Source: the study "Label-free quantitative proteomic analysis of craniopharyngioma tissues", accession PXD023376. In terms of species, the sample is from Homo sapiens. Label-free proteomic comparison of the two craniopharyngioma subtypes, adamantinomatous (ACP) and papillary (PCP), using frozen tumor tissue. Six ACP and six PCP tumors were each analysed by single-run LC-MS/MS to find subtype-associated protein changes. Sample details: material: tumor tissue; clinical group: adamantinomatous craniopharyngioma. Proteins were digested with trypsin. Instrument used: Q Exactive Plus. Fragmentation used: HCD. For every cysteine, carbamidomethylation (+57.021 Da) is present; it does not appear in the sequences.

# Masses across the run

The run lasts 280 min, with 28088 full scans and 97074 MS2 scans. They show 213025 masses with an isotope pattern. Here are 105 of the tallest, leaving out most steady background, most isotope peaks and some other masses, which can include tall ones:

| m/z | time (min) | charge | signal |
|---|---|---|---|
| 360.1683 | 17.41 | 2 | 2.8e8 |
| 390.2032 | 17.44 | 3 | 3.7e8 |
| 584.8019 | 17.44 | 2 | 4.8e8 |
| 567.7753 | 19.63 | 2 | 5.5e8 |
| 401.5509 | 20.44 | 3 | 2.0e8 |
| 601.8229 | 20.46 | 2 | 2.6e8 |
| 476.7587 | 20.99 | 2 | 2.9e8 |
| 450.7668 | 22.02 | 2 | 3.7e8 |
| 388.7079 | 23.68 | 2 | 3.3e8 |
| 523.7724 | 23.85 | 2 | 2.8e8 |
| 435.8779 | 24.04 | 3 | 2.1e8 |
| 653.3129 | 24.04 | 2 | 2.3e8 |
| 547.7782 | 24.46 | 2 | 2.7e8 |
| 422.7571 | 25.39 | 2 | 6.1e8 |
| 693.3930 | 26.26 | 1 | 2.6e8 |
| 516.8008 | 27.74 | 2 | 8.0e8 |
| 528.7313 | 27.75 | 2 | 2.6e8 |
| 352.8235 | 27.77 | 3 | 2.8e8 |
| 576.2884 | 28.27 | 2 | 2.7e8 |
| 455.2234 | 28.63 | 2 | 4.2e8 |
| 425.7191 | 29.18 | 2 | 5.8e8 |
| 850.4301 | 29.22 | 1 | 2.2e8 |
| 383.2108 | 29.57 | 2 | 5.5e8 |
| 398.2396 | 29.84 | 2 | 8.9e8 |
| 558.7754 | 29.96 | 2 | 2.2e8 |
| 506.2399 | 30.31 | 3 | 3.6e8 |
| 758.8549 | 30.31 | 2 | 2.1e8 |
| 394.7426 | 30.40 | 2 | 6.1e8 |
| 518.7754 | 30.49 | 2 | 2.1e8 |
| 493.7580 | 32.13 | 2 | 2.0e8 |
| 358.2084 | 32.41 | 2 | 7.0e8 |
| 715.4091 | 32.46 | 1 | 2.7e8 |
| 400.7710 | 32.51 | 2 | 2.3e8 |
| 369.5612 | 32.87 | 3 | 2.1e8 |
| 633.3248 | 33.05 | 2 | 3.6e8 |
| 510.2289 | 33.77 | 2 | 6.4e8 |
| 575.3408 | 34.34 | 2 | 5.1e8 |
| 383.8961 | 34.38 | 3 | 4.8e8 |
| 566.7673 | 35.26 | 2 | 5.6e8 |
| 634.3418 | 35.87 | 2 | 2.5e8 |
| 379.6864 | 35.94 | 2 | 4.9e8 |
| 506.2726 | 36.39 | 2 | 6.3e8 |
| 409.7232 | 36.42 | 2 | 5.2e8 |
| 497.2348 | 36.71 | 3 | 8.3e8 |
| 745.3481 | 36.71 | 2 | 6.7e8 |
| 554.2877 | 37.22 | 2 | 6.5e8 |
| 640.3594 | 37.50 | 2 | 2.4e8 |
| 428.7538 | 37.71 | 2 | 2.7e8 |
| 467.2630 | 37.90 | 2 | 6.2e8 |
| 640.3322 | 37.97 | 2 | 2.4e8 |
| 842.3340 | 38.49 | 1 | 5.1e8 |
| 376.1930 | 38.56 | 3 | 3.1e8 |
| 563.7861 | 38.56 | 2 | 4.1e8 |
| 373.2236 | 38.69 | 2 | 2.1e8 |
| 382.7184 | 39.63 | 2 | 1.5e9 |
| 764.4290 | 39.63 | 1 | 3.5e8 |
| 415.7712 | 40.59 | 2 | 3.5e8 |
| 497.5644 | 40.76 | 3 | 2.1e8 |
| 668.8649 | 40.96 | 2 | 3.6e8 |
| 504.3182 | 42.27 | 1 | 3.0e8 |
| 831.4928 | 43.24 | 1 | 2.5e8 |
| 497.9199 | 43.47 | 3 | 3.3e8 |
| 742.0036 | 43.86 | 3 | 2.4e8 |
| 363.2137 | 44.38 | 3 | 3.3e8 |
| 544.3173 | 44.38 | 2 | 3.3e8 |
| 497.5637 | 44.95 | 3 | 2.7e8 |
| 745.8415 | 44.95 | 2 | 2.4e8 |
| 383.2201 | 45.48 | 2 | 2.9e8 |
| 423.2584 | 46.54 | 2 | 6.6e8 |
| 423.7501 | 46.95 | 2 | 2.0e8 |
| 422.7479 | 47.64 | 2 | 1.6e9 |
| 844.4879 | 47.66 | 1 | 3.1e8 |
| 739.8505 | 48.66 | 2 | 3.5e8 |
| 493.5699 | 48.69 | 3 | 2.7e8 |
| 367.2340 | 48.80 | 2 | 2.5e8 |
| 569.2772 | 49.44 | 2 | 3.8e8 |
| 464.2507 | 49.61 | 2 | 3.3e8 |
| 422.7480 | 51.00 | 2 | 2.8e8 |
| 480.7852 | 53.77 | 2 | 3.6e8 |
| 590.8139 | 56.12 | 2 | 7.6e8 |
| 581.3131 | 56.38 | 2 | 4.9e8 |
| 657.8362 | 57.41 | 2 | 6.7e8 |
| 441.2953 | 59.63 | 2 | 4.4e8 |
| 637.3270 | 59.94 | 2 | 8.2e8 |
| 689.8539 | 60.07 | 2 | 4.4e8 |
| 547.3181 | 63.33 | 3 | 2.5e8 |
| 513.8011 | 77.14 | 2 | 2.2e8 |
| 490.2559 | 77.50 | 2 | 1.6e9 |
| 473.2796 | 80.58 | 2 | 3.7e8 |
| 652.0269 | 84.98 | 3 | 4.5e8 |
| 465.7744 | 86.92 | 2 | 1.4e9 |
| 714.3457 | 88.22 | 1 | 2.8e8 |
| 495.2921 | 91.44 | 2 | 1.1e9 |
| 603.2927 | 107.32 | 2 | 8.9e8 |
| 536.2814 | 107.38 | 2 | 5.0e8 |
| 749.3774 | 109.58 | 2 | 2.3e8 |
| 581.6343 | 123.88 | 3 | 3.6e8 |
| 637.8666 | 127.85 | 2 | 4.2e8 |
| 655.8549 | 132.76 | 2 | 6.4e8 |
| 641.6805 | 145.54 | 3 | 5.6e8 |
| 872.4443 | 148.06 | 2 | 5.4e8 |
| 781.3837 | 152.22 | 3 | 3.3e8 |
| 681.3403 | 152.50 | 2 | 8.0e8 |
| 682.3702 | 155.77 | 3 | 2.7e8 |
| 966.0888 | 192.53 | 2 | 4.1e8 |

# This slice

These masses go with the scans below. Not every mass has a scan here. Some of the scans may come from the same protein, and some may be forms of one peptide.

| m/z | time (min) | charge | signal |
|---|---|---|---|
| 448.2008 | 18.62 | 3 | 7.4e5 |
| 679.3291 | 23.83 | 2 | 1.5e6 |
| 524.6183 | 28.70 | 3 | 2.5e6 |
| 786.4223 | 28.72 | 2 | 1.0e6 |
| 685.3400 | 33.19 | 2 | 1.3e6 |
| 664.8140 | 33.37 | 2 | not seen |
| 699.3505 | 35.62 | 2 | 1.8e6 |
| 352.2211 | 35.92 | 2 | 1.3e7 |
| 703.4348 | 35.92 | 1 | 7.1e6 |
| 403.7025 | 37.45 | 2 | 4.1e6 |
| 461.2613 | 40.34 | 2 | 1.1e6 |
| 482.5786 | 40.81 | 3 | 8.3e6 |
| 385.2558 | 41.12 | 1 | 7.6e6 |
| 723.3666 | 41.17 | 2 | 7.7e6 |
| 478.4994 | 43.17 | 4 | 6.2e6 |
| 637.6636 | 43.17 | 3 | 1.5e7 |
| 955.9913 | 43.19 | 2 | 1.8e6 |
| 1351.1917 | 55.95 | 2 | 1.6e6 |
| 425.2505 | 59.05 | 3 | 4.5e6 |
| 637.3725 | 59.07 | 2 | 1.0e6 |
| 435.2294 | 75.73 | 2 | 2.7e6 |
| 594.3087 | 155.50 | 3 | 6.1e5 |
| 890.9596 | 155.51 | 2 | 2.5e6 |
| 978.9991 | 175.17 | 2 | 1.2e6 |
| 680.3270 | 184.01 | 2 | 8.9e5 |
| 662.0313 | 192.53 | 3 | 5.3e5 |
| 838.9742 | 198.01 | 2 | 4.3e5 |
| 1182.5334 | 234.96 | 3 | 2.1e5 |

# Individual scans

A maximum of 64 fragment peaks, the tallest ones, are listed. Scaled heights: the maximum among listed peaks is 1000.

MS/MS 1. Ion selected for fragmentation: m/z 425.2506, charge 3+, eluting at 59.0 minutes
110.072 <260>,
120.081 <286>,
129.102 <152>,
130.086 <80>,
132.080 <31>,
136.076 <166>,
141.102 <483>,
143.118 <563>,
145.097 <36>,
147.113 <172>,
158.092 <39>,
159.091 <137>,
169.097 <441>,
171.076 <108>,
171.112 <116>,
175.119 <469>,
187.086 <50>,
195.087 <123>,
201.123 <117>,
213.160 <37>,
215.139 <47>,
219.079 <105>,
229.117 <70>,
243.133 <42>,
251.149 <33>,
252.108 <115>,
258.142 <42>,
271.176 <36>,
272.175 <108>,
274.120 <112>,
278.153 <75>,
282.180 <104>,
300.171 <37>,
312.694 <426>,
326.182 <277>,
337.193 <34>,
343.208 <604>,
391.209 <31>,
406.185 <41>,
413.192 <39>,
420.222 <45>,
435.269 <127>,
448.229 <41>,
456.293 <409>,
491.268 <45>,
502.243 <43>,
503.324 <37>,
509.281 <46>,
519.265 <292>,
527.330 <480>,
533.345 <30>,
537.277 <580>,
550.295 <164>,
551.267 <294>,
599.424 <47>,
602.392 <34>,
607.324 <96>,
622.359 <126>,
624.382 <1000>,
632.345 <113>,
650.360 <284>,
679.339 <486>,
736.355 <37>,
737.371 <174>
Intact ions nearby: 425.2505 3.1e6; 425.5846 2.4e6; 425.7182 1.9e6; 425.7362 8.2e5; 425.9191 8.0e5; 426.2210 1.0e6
Proposed peptide: GHGLTALPALPAR
Reliability: near certain
From: Platelet glycoprotein IX (GP9, P14770)
Ions assigned:
624.382 → y6
343.208 → y3
537.277 → b6
143.118 → int. GL-CO
141.102 → int. PA-CO
527.330 → y5
175.119 → y1
169.097 → int. PA
312.694 → y6²⁺
456.293 → y4
519.265 → b6-H2O
650.360 → b7
326.182 → y3-NH3
110.072 → H immonium
195.087 → b2
171.112 → int. GL
252.108 → b3
632.345 → b7-H2O
282.180 → int. ALP
215.139 → int. LT
509.281 → a6
448.229 → b5-H2O
158.092 → y1-NH3

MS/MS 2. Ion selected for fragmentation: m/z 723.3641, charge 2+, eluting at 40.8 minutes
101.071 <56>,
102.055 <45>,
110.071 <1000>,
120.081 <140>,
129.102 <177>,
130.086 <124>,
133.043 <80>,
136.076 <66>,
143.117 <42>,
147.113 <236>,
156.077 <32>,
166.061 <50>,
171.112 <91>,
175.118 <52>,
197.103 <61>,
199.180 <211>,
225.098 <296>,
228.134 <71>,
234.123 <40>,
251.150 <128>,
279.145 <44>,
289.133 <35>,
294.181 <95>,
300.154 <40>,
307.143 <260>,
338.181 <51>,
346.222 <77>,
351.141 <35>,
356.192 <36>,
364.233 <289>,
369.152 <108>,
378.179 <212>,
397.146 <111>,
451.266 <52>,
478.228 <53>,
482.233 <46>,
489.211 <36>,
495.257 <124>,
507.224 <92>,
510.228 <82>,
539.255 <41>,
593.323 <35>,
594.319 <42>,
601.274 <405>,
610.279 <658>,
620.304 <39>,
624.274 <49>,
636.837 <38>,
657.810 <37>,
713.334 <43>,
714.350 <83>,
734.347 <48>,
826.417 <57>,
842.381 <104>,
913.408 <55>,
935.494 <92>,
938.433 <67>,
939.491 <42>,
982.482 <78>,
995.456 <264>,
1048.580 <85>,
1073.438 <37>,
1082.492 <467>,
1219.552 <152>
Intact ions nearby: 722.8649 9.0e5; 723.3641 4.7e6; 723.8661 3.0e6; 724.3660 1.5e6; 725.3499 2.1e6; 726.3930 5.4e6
Proposed peptide: IIHSGGFNLEACK
Reliability: near certain
From: Guanine nucleotide-binding protein G(z) subunit alpha (GNAZ, P19086)
Ions assigned:
110.071 → H immonium
610.279 → y11²⁺
1082.492 → y10
601.274 → y11-H2O²⁺
225.098 → int. HS
364.233 → b3
995.456 → y9
307.143 → y2
147.113 → y1
378.179 → y3
199.180 → a2
129.102 → y1-H2O
1219.552 → y11
120.081 → F immonium
251.150 → int. IH
130.086 → y1-NH3
507.224 → y4
714.350 → precursor-H2O²⁺
133.043 → C(cam) immonium
346.222 → b3-H2O
228.134 → int. NL
938.433 → y8
197.103 → int. HS-CO
826.417 → b8
451.266 → b4
338.181 → int. IHS
734.347 → y6
102.055 → E immonium
939.491 → b9
620.304 → y5
657.810 → y12-H2O²⁺
489.211 → y4-H2O
289.133 → y2-H2O

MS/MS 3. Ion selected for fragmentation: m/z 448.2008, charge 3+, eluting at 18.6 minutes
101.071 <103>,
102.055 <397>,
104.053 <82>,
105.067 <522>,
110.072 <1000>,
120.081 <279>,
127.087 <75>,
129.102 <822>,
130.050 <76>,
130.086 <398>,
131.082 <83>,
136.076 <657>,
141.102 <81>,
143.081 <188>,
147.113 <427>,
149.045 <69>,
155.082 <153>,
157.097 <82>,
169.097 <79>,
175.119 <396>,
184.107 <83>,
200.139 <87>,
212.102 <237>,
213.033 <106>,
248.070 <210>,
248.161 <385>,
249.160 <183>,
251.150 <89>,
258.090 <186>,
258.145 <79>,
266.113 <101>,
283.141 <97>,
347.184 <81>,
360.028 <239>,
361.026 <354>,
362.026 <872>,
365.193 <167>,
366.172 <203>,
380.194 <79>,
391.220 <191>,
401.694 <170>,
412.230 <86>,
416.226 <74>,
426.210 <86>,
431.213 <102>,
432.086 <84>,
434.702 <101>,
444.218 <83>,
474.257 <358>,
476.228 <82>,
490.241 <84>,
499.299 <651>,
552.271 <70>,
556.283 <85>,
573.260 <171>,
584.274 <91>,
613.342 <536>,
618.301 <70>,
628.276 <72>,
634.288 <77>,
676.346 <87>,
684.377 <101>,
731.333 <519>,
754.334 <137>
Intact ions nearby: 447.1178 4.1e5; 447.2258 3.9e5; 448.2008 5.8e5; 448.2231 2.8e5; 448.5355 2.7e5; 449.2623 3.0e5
Proposed peptide: SCNLHPCPETK
Reliability: near certain
From: Papilin (PAPLN, O95428)
Ions assigned:
110.072 → H immonium
129.102 → y1-H2O
731.333 → y6
147.113 → y1
130.086 → y1-NH3
102.055 → E immonium
248.161 → y2
474.257 → y4
248.070 → b2
366.172 → y6²⁺
365.193 → int. NLH
434.702 → y7²⁺
634.288 → y5
628.276 → y10²⁺

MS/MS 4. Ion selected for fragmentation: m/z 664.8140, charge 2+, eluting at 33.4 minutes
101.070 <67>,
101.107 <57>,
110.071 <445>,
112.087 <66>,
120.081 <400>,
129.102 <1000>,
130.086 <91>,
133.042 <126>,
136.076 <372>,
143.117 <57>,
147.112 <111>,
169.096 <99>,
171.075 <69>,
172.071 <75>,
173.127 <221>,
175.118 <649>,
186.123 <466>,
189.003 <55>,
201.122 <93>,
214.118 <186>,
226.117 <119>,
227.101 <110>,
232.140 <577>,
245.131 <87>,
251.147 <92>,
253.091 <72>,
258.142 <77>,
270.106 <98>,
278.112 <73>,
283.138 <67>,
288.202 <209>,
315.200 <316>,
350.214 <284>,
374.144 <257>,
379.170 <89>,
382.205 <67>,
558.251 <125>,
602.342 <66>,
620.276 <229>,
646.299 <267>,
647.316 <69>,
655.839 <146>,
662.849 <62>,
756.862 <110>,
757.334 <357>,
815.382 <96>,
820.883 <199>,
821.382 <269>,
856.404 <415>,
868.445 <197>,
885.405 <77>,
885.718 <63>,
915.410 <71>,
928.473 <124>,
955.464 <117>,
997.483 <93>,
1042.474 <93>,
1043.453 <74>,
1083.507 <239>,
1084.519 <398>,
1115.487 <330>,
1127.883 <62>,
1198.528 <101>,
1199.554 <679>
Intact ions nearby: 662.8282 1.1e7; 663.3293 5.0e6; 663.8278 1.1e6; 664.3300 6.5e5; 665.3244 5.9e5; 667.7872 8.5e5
Proposed peptide: NVCVVHCLDGR
Reliability: near certain
From: Auxilin (DNAJC6, O75061)
Ions assigned:
175.118 → y1
232.140 → y2
186.123 → a2
110.071 → H immonium
856.404 → y7
757.334 → y6
1115.487 → y9
374.144 → b3
620.276 → y5
214.118 → b2
133.042 → C(cam) immonium
558.251 → y9²⁺
955.464 → y8
379.170 → y6²⁺
112.087 → R-NH3 immonium

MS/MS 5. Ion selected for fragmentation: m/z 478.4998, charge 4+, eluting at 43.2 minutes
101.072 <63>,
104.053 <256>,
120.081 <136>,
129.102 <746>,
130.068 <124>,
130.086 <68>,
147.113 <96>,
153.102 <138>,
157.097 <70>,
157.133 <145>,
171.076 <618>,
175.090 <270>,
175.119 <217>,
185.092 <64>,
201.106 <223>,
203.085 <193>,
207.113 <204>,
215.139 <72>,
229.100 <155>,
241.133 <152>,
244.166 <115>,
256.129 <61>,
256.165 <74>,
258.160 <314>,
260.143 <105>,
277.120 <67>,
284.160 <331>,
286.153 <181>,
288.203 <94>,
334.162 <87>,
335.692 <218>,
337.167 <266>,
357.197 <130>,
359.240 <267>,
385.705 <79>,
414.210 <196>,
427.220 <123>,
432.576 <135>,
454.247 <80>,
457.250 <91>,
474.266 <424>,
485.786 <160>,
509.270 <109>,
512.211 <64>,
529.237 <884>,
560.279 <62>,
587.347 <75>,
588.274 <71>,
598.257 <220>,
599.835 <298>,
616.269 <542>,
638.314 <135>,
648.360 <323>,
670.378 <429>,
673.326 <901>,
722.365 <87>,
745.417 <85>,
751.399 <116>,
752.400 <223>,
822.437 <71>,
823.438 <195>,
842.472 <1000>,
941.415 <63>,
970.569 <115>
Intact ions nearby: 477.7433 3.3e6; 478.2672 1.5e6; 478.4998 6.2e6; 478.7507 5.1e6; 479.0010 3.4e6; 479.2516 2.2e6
Proposed peptide: REQDSPPMKPSALDAIR
Reliability: near certain
From: Reticulon-1 (RTN1, Q16799)
Ions assigned:
842.472 → y8
529.237 → b4
616.269 → b5
474.266 → y4
648.360 → y12²⁺
599.835 → y11²⁺
359.240 → y3
104.053 → M immonium
201.106 → int. PM-CO
598.257 → b5-H2O
175.119 → y1
414.210 → b3
286.153 → b2
485.786 → y9²⁺
229.100 → int. PM
432.576 → y12³⁺
357.197 → int. PMK
970.569 → y9
260.143 → int. MK
288.203 → y2
745.417 → y7
454.247 → int. PPMK
587.347 → y5
588.274 → a5
157.097 → int. SP-CO
512.211 → b4-NH3
185.092 → int. SP
101.072 → Q immonium
941.415 → b8
256.129 → int. PSA
Probably mixed in: MAIESAGFK [z=2] - y1 147.113, b2 203.085, y5 509.270, y6 638.314, y7 751.399, y8 822.437

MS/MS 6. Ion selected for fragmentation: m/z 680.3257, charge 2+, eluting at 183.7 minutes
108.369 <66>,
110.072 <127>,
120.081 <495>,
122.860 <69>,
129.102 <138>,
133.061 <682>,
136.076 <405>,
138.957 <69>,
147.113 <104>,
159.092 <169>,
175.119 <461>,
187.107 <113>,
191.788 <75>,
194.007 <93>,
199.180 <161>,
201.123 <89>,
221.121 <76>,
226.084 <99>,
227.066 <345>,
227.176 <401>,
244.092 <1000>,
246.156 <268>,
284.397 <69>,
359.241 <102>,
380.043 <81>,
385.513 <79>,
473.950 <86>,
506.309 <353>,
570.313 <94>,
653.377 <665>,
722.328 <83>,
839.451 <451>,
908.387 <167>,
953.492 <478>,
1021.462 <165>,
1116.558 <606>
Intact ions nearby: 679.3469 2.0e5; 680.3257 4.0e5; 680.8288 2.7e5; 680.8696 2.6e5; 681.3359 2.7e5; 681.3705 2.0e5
Proposed peptide: DQYNWFFLAR
Reliability: near certain
From: C1GALT1-specific chaperone 1 (C1GALT1C1, Q96EU7)
Ions assigned:
244.092 → b2
653.377 → y5
1116.558 → y8
120.081 → F immonium
953.492 → y7
175.119 → y1
839.451 → y6
136.076 → Y immonium
506.309 → y4
227.066 → b2-NH3
246.156 → y2
159.092 → W immonium
359.241 → y3
226.084 → b2-H2O

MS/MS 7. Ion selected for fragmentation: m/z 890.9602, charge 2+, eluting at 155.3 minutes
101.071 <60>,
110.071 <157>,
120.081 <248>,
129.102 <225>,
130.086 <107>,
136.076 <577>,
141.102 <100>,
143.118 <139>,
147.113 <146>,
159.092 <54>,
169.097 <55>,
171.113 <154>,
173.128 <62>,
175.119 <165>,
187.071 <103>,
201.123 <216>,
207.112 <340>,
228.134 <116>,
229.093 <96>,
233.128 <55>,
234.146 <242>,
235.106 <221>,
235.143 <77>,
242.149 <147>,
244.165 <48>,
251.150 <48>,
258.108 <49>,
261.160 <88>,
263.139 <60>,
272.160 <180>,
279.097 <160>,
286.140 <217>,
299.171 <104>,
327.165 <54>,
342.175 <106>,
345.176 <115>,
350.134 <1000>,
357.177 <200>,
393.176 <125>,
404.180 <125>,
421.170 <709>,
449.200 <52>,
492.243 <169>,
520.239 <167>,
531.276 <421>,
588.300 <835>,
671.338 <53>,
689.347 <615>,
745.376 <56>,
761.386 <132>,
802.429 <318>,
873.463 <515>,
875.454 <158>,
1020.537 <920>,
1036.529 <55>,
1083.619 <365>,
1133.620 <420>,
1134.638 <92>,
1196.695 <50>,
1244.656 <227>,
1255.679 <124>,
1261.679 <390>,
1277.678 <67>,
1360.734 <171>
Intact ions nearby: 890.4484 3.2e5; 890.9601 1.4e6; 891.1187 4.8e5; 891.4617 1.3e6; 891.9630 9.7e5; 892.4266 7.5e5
Proposed peptide: AYDAVQLFALTGPAESK
Reliability: near certain
From: Guanine nucleotide-binding protein G(z) subunit alpha (GNAZ, P19086)
Ions assigned:
350.134 → b3
1020.537 → y10
588.300 → y6
421.170 → b4
689.347 → y7
136.076 → Y immonium
873.463 → y9
531.276 → y5
1133.620 → y11
1261.679 → y12
207.112 → a2
802.429 → y8
120.081 → F immonium
234.146 → y2
1244.656 → y12-NH3
129.102 → y1-H2O
235.106 → b2
286.140 → int. DAV
272.160 → int. LTG
1360.734 → y13
492.243 → a5
520.239 → b5
279.097 → int. YD
171.113 → int. AV
242.149 → int. QL
147.113 → y1
143.118 → int. AV-CO
761.386 → b7
393.176 → a4
228.134 → int. VQ
345.176 → y3-H2O
130.086 → y1-NH3
299.171 → int. AVQ
187.071 → int. DA
141.102 → int. PA-CO
261.160 → int. LF
101.071 → Q immonium
169.097 → int. PA
327.165 → int. TGPA
671.338 → y7-H2O
449.200 → int. YDAV

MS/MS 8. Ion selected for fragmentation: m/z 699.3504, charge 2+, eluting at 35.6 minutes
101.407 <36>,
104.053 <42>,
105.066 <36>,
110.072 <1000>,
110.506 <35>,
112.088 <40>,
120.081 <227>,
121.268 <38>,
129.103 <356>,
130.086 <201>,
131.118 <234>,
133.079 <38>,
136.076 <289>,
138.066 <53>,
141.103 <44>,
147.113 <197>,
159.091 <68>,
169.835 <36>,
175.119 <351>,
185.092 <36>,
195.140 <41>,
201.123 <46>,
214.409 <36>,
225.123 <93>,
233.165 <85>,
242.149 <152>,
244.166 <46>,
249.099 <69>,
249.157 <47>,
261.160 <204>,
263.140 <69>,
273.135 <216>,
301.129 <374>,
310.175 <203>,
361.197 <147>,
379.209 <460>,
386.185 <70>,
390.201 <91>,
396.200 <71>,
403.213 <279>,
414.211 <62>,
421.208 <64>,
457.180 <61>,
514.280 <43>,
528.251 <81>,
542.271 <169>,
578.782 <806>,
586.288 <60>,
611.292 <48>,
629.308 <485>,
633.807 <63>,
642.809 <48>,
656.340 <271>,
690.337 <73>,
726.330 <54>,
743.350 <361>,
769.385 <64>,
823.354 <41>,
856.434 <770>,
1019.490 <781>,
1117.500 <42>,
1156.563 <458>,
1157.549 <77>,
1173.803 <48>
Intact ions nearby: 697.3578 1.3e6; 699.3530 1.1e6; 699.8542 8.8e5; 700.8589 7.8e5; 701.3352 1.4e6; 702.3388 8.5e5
Proposed peptide: LQHYINPEPMR
Reliability: near certain
From: GPI-N-acetylgalactosamine transferase PGAP4 (PGAP4, Q9BRR3)
Ions assigned:
110.072 → H immonium
578.782 → y9²⁺
1019.490 → y8
856.434 → y7
629.308 → y5
379.209 → b3
1156.563 → y9
301.129 → int. HY
743.350 → y6
175.119 → y1
136.076 → Y immonium
403.213 → y3
273.135 → int. HY-CO
542.271 → b4
242.149 → b2
361.197 → b3-H2O
225.123 → b2-NH3
386.185 → y3-NH3
633.807 → y10-H2O²⁺
414.211 → int. HYI
726.330 → y6-NH3
611.292 → y5-H2O
642.809 → y10²⁺
514.280 → a4
104.053 → M immonium
112.088 → R-NH3 immonium

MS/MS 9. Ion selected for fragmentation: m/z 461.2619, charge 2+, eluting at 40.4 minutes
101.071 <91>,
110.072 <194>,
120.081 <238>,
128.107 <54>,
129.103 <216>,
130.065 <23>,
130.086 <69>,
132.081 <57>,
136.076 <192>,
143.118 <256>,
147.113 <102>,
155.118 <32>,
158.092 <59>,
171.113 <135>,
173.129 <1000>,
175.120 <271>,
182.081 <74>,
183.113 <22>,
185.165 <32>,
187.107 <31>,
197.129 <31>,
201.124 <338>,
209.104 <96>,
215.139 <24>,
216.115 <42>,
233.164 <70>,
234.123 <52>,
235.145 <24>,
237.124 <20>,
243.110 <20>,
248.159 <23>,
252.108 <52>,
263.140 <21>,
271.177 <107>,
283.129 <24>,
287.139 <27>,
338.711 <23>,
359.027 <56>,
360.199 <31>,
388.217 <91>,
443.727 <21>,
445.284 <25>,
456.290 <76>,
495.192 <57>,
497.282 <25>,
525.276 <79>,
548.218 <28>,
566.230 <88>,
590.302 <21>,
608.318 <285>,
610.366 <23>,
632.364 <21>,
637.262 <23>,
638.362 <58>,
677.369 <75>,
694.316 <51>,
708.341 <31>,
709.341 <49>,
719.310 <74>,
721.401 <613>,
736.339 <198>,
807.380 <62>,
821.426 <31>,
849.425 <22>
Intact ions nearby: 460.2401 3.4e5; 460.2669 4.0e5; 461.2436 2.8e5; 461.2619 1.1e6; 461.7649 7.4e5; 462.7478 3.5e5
Proposed peptide: TVLFTNAR
Reliability: very likely
From: Exosome RNA helicase MTR4 (MTREX, P42285)
Ions assigned:
173.129 → a2
721.401 → y6
201.124 → b2
608.318 → y5
175.120 → y1
120.081 → F immonium
158.092 → y1-NH3
360.199 → y3
183.113 → b2-H2O
590.302 → y5-H2O

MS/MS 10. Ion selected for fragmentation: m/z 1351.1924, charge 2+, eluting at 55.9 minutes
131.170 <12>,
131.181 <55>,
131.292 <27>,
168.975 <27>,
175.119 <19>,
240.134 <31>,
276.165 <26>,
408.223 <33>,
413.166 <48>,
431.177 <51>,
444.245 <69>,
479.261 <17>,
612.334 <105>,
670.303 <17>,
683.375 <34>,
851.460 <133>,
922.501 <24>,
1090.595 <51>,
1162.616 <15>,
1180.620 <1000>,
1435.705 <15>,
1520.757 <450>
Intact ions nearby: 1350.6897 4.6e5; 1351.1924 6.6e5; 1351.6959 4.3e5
Proposed peptide: not identified

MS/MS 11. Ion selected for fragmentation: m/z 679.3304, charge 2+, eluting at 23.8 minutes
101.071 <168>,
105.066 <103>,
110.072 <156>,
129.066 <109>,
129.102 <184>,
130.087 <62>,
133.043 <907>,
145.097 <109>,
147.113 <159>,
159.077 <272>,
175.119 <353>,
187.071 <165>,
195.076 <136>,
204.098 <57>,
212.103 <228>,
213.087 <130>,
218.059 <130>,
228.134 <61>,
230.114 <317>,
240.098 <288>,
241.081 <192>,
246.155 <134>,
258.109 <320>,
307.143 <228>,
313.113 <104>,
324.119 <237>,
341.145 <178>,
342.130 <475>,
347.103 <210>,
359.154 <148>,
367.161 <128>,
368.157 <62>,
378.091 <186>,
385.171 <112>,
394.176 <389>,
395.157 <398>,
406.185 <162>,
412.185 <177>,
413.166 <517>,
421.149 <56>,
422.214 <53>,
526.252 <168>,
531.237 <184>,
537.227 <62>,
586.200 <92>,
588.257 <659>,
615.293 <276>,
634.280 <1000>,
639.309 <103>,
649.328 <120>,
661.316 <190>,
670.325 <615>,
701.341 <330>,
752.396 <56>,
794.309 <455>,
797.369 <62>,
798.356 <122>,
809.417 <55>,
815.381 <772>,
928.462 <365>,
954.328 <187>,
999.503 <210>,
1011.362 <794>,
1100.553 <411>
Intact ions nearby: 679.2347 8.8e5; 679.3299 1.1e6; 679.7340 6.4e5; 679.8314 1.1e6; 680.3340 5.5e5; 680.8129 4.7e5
Proposed peptide: QETAINIGHSCK
Reliability: near certain
From: Phospholipid-transporting ATPase IA (ATP8A1, Q9Y2Q0)
Ions assigned:
133.043 → C(cam) immonium
815.381 → y7
588.257 → y5
670.325 → precursor-H2O²⁺
413.166 → b4-NH3
342.130 → b3-NH3
1100.553 → y10
394.176 → y3
928.462 → y8
701.341 → y6
258.109 → b2
230.114 → a2
240.098 → b2-H2O
615.293 → y11²⁺
307.143 → y2
999.503 → y9
241.081 → b2-NH3
531.237 → y4
129.102 → y1-H2O
341.145 → b3-H2O
412.185 → b4-H2O
101.071 → a1
526.252 → b10²⁺
147.113 → y1
110.072 → H immonium
359.154 → b3
798.356 → y7-NH3
639.309 → b6-H2O
797.369 → y7-H2O
130.087 → y1-NH3
228.134 → int. IN
752.396 → b7-H2O
809.417 → b8-H2O
422.214 → int. NIGH

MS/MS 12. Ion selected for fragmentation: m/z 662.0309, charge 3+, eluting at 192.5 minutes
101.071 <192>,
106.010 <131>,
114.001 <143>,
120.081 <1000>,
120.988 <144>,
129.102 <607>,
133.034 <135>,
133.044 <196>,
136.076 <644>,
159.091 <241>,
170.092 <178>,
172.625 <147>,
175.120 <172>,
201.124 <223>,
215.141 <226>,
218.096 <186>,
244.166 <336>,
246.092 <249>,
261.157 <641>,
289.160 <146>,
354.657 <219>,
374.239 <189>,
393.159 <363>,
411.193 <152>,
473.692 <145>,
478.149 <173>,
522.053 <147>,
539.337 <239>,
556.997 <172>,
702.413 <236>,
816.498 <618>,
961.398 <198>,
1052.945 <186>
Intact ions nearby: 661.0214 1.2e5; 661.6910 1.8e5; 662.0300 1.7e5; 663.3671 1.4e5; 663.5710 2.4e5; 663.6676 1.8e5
Proposed peptide: no peptide assigned

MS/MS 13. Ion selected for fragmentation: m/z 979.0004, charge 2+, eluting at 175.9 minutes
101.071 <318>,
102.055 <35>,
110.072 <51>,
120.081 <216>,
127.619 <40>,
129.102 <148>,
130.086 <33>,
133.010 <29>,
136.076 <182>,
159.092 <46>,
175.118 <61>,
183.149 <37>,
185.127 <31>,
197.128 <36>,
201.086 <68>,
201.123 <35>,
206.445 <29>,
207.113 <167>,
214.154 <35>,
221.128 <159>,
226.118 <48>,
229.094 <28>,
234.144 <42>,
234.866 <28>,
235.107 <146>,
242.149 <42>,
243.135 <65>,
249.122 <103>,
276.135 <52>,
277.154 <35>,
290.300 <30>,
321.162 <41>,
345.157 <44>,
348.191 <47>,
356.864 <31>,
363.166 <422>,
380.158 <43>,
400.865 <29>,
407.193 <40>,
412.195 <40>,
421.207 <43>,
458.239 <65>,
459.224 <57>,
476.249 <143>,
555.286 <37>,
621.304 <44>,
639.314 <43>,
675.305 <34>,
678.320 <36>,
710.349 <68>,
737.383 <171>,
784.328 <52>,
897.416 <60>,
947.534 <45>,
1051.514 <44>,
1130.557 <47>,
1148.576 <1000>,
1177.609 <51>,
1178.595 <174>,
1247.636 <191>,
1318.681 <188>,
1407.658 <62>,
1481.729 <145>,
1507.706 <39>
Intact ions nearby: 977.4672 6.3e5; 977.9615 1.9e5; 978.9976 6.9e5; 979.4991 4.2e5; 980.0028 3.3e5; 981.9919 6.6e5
Proposed peptide: SFQIYAVPWQGTMTLSK
Reliability: near certain
From: Cystatin-C (CST3, P01034)
Ions assigned:
1148.576 → y10
363.166 → b3
101.071 → Q immonium
120.081 → F immonium
1247.636 → y11
1318.681 → y12
136.076 → Y immonium
737.383 → y7
207.113 → a2
129.102 → y1-H2O
235.107 → b2
1481.729 → y13
476.249 → b4
710.349 → b6
458.239 → b4-H2O
459.224 → b4-NH3
276.135 → int. FQ
348.191 → int. IYA
1130.557 → y10-H2O
159.092 → W immonium
1051.514 → y9
621.304 → b5-H2O
345.157 → b3-H2O
639.314 → b5
242.149 → int. QI
234.144 → y2
412.195 → int. PWQ
197.128 → int. VP
201.123 → int. LS
214.154 → int. QI-CO
277.154 → int. IY
130.086 → y1-NH3

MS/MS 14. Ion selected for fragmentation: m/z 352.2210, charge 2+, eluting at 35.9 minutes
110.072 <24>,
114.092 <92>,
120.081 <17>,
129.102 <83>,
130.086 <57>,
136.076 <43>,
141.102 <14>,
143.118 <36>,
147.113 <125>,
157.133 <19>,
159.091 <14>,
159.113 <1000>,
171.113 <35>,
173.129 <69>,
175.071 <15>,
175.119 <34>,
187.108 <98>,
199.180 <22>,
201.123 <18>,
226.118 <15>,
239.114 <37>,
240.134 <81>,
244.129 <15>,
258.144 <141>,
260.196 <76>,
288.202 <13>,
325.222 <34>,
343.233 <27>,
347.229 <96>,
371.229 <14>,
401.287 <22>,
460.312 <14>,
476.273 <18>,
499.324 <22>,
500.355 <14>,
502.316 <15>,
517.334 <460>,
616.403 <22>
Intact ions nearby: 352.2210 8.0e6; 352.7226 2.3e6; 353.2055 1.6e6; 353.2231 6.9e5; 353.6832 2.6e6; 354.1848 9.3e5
Proposed peptide: SVGLSIK
Reliability: near certain
From: C1GALT1-specific chaperone 1 (C1GALT1C1, Q96EU7)
Ions assigned:
159.113 → a2
517.334 → y5
258.144 → int. GLS
147.113 → y1
187.108 → b2
347.229 → y3
129.102 → y1-H2O
240.134 → int. GLS-H2O
260.196 → y2
173.129 → int. LS-CO
130.086 → y1-NH3
143.118 → int. GL-CO
171.113 → int. GL
499.324 → y5-H2O
616.403 → y6
201.123 → int. LS
244.129 → b3
226.118 → b3-H2O
371.229 → int. GLSI
460.312 → y4

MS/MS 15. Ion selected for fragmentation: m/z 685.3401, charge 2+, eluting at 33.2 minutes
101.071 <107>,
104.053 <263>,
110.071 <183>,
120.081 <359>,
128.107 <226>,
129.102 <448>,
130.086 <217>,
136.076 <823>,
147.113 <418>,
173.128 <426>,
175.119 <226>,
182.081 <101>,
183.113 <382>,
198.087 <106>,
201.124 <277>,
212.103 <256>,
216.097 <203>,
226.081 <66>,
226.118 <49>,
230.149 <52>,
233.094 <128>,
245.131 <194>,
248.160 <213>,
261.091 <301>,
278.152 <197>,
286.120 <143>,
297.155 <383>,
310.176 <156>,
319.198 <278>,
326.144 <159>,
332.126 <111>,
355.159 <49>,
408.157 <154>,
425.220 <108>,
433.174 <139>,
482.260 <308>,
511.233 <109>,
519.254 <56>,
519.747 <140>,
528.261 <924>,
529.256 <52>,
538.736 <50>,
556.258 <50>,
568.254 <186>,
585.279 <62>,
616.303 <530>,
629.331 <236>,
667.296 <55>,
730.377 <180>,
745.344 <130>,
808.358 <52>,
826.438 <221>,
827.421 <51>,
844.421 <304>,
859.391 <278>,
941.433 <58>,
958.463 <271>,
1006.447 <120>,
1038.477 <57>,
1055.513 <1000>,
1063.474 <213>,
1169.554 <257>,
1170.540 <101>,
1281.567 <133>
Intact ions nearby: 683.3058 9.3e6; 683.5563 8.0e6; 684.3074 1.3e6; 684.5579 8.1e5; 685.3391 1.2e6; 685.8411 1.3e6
Proposed peptide: VTNPNNTFYATK
Reliability: near certain
From: Stress-70 protein, mitochondrial (HSPA9, P38646)
Ions assigned:
1055.513 → y9
528.261 → y9²⁺
136.076 → Y immonium
129.102 → y1-H2O
173.128 → a2
147.113 → y1
297.155 → b3-H2O
183.113 → b2-H2O
120.081 → F immonium
482.260 → y4
844.421 → y7
319.198 → y3
201.124 → b2
958.463 → y8
1169.554 → y10
212.103 → int. NP
629.331 → y5
130.086 → y1-NH3
248.160 → y2
216.097 → int. TN
730.377 → y6
326.144 → int. NPN
519.747 → y9-NH3²⁺
198.087 → int. TN-H2O
585.279 → y10²⁺
941.433 → y8-NH3
519.254 → y9-H2O²⁺
230.149 → y2-H2O

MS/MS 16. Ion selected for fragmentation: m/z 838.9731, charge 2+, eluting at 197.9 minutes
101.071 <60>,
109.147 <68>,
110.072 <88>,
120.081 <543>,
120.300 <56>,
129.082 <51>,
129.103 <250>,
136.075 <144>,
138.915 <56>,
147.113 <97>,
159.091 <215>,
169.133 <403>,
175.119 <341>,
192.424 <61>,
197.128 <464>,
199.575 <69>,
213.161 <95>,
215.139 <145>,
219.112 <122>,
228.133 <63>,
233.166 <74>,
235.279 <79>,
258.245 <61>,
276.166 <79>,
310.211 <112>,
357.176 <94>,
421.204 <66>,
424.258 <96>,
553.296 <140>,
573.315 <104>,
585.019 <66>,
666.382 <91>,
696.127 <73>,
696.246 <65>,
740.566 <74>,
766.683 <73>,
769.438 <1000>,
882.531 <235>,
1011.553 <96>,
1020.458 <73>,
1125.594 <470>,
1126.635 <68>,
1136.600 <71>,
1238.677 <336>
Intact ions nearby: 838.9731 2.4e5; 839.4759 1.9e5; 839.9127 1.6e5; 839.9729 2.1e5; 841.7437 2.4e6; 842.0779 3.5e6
Proposed peptide: EIPVLNELPVPMVAR
Reliability: near certain
From: Inactive carboxypeptidase-like protein X2 (CPXM2, Q8N436)
Ions assigned:
769.438 → y7
1125.594 → y10
175.119 → y1
1238.677 → y11
882.531 → y8
215.139 → a2
553.296 → int. PVLNE
310.211 → int. IPV
573.315 → y5
1011.553 → y9
424.258 → int. PVLN
357.176 → int. LNE
666.382 → b6

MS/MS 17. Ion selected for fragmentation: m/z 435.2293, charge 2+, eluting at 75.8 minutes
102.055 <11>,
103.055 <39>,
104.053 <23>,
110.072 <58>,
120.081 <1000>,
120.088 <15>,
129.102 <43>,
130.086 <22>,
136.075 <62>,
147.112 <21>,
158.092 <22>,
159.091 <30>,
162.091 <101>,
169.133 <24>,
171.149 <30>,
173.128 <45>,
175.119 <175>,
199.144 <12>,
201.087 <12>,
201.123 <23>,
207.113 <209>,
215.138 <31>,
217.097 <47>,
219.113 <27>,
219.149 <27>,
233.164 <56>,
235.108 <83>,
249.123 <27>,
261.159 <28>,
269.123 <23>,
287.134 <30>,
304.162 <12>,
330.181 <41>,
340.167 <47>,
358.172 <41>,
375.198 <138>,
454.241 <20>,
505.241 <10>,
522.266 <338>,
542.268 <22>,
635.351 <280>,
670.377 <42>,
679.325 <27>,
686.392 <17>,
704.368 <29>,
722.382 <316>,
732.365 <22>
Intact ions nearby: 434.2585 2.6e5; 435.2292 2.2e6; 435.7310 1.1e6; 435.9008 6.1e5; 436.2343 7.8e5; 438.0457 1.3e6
Proposed peptide: FSLFAER
Reliability: near certain
From: Integrin alpha-6 (ITGA6, P23229)
Ions assigned:
120.081 → F immonium
522.266 → y4
722.382 → y6
635.351 → y5
207.113 → a2
175.119 → y1
375.198 → y3
235.108 → b2
233.164 → int. LF-CO
217.097 → b2-H2O
173.128 → int. SL-CO
330.181 → b3-H2O
358.172 → y3-NH3
287.134 → y2-NH3
704.368 → y6-H2O
261.159 → int. LF
219.113 → int. FA
201.123 → int. SL
158.092 → y1-NH3
304.162 → y2
201.087 → int. AE
102.055 → E immonium
505.241 → y4-NH3

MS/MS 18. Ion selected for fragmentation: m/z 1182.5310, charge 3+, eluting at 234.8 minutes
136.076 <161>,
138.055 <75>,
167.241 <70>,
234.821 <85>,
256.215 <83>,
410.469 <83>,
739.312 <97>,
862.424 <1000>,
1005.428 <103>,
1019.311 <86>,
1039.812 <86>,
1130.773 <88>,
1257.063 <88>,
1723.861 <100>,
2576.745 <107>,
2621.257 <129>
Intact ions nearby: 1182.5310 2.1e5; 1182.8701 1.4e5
Proposed peptide: DGEGSCYTSLISDICYPPQEDSTYFTGILQK picked at isotope +1
Reliability: toss-up
From: Reticulon-1 (RTN1, Q16799), if the peptide is right
Ions assigned:
862.424 → y15²⁺
136.076 → Y immonium
1723.861 → y15

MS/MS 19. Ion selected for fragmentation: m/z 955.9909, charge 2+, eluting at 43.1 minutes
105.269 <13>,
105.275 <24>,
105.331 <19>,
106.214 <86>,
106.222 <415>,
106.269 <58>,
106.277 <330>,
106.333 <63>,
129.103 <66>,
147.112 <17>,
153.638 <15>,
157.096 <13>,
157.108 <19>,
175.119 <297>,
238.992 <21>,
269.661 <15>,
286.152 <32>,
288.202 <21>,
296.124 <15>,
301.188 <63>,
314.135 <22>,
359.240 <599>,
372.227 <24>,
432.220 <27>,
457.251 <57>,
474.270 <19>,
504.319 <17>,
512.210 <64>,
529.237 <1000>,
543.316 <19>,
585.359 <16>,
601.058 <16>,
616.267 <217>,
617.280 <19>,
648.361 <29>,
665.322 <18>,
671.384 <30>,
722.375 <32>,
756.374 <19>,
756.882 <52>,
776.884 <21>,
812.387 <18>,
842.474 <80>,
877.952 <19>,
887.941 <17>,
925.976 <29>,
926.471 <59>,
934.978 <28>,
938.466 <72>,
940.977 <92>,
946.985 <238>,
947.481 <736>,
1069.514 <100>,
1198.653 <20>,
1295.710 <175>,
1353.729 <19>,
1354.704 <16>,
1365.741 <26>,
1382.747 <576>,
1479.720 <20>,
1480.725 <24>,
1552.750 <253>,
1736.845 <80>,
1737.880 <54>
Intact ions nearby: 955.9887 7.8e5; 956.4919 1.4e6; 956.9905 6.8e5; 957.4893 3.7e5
Same neutral mass as scan 5, at another charge and at about the same time. The peaks in common include scan 5's b4, b5, y1, y2, y3, y4, y8 and y12²⁺.
Proposed peptide: REQDSPPMKPSALDAIR
Reliability: near certain
From: Reticulon-1 (RTN1, Q16799)
Ions assigned:
529.237 → b4
947.481 → precursor-NH3²⁺
359.240 → y3
1382.747 → y13
175.119 → y1
1552.750 → b14
946.985 → precursor-H2O²⁺
616.267 → b5
1295.710 → y12
1069.514 → b9
1736.845 → b16
842.474 → y8
512.210 → b4-NH3
1737.880 → y16-NH3
286.152 → b2
648.361 → y12²⁺
1365.741 → y13-NH3
1480.725 → y14-NH3
288.202 → y2
776.884 → b14²⁺
1198.653 → y11
877.952 → y16²⁺
474.270 → y4
157.108 → y1-H2O
812.387 → b15²⁺

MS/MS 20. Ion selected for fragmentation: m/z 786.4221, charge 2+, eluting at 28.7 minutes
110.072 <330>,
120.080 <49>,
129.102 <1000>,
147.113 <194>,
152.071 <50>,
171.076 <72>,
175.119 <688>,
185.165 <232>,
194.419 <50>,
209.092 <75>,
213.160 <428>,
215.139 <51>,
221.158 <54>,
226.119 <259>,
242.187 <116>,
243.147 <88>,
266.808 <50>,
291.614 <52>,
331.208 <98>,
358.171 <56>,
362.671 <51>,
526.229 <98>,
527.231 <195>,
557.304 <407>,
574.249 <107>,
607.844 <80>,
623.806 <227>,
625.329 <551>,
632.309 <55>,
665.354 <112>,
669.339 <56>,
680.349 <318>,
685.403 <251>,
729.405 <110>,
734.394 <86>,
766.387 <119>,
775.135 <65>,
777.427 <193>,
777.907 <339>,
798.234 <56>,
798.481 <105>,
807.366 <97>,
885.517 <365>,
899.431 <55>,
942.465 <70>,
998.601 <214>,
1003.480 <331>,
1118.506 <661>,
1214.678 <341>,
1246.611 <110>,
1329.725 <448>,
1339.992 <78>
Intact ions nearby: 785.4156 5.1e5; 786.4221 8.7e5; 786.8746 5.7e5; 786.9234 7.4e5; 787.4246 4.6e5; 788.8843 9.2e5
Proposed peptide: NKDTDISIKPEGVR
Reliability: near certain
From: Reticulon-1 (RTN1, Q16799)
Ions assigned:
175.119 → y1
1329.725 → y12
557.304 → y5
885.517 → y8
1214.678 → y11
777.907 → precursor-NH3²⁺
226.119 → b2-NH3
685.403 → y6
998.601 → y9
777.427 → precursor-H2O²⁺
242.187 → int. IK
665.354 → y12²⁺
729.405 → y13²⁺
574.249 → b5
798.481 → y7
331.208 → y3
243.147 → b2
607.844 → y11²⁺
358.171 → b3

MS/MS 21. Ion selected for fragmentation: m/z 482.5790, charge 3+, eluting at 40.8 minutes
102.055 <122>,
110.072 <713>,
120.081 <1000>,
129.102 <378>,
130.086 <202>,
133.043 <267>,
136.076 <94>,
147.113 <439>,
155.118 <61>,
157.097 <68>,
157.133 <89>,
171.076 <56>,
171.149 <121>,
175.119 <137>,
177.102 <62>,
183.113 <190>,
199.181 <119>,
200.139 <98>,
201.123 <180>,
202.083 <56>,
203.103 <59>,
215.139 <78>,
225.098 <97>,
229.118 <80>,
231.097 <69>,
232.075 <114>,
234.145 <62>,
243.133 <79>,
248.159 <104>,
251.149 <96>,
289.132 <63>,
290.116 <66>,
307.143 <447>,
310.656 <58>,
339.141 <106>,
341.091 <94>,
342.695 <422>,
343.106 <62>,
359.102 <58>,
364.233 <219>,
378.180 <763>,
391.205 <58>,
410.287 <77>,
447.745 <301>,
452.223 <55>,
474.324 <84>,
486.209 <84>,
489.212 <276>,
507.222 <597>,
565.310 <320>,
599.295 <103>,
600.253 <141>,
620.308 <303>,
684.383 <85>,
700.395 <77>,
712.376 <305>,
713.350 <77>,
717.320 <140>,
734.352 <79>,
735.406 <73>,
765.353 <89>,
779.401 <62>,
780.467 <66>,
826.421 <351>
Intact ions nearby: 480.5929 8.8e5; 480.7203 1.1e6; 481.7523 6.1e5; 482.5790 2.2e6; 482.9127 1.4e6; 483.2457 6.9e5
Same neutral mass as scan 2, in a different charge state and at about the same time. The peaks in common include scan 2's b3, b8, y1, y2, y3, y4, y5 and y6.
Proposed peptide: IIHSGGFNLEACK
Reliability: near certain
From: Guanine nucleotide-binding protein G(z) subunit alpha (GNAZ, P19086)
Ions assigned:
120.081 → F immonium
378.180 → y3
110.072 → H immonium
507.222 → y4
307.143 → y2
147.113 → y1
129.102 → y1-H2O
826.421 → b8
565.310 → b6
712.376 → b7
620.308 → y5
489.212 → y4-H2O
133.043 → C(cam) immonium
364.233 → b3
130.086 → y1-NH3
717.320 → y6-NH3
102.055 → E immonium
199.181 → a2
232.075 → int. AC
339.141 → int. HSGG
225.098 → int. HS
251.149 → int. IH
684.383 → a7
243.133 → int. LE
734.352 → y6
215.139 → int. LE-CO
290.116 → y2-NH3
289.132 → y2-H2O
310.656 → y5²⁺
202.083 → int. SGG

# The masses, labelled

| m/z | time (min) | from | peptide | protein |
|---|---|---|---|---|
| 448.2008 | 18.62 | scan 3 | SCNLHPCPETK | PAPLN |
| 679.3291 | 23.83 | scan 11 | QETAINIGHSCK | ATP8A1 |
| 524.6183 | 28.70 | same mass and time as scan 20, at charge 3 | NKDTDISIKPEGVR | RTN1 |
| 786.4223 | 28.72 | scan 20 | NKDTDISIKPEGVR | RTN1 |
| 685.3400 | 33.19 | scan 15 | VTNPNNTFYATK | HSPA9 |
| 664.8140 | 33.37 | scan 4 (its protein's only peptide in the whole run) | NVCVVHCLDGR | DNAJC6 (rests on one peptide) |
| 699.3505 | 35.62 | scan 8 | LQHYINPEPMR | PGAP4 |
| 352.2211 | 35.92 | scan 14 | SVGLSIK | C1GALT1C1 |
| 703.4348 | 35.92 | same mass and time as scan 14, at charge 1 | SVGLSIK | C1GALT1C1 |
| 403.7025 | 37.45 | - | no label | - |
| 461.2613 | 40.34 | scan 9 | TVLFTNAR | MTREX |
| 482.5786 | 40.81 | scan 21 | IIHSGGFNLEACK | GNAZ |
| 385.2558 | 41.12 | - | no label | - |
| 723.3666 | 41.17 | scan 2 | IIHSGGFNLEACK | GNAZ |
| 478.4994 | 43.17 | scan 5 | REQDSPPMKPSALDAIR | RTN1 |
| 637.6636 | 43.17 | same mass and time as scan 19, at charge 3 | REQDSPPMKPSALDAIR | RTN1 |
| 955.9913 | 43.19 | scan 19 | REQDSPPMKPSALDAIR | RTN1 |
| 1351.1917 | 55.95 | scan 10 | no label | - |
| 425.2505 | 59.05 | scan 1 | GHGLTALPALPAR | GP9 |
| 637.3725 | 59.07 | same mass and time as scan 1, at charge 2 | GHGLTALPALPAR | GP9 |
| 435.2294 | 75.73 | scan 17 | FSLFAER | ITGA6 |
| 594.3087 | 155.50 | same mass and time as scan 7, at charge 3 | AYDAVQLFALTGPAESK | GNAZ |
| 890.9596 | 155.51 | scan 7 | AYDAVQLFALTGPAESK | GNAZ |
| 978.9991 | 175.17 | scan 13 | SFQIYAVPWQGTMTLSK | CST3 |
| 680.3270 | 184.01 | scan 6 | DQYNWFFLAR | C1GALT1C1 |
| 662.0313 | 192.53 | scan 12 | no label | - |
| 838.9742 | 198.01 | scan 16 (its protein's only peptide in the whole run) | EIPVLNELPVPMVAR | CPXM2 (rests on one peptide) |
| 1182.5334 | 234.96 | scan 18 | DGEGSCYTSLISDICYPPQEDSTYFTGILQK picked at isotope +1 (uncertain) | RTN1, if the peptide is right |

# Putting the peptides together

- Scans 2, 7 and 21: 2 peptides of Guanine nucleotide-binding protein G(z) subunit alpha (GNAZ, P19086). These scans cover residues 55-67 and 101-117 of its 355 residues.
- Scans 5, 19 and 20: 2 peptides of Reticulon-1 (RTN1, Q16799). These scans cover residues 224-237 and 483-499 of its 776 residues. Scan 18 may belong here too.
- Scans 6 and 14: 2 peptides of C1GALT1-specific chaperone 1 (C1GALT1C1, Q96EU7). These scans cover residues 135-144 and 250-256 of its 318 residues.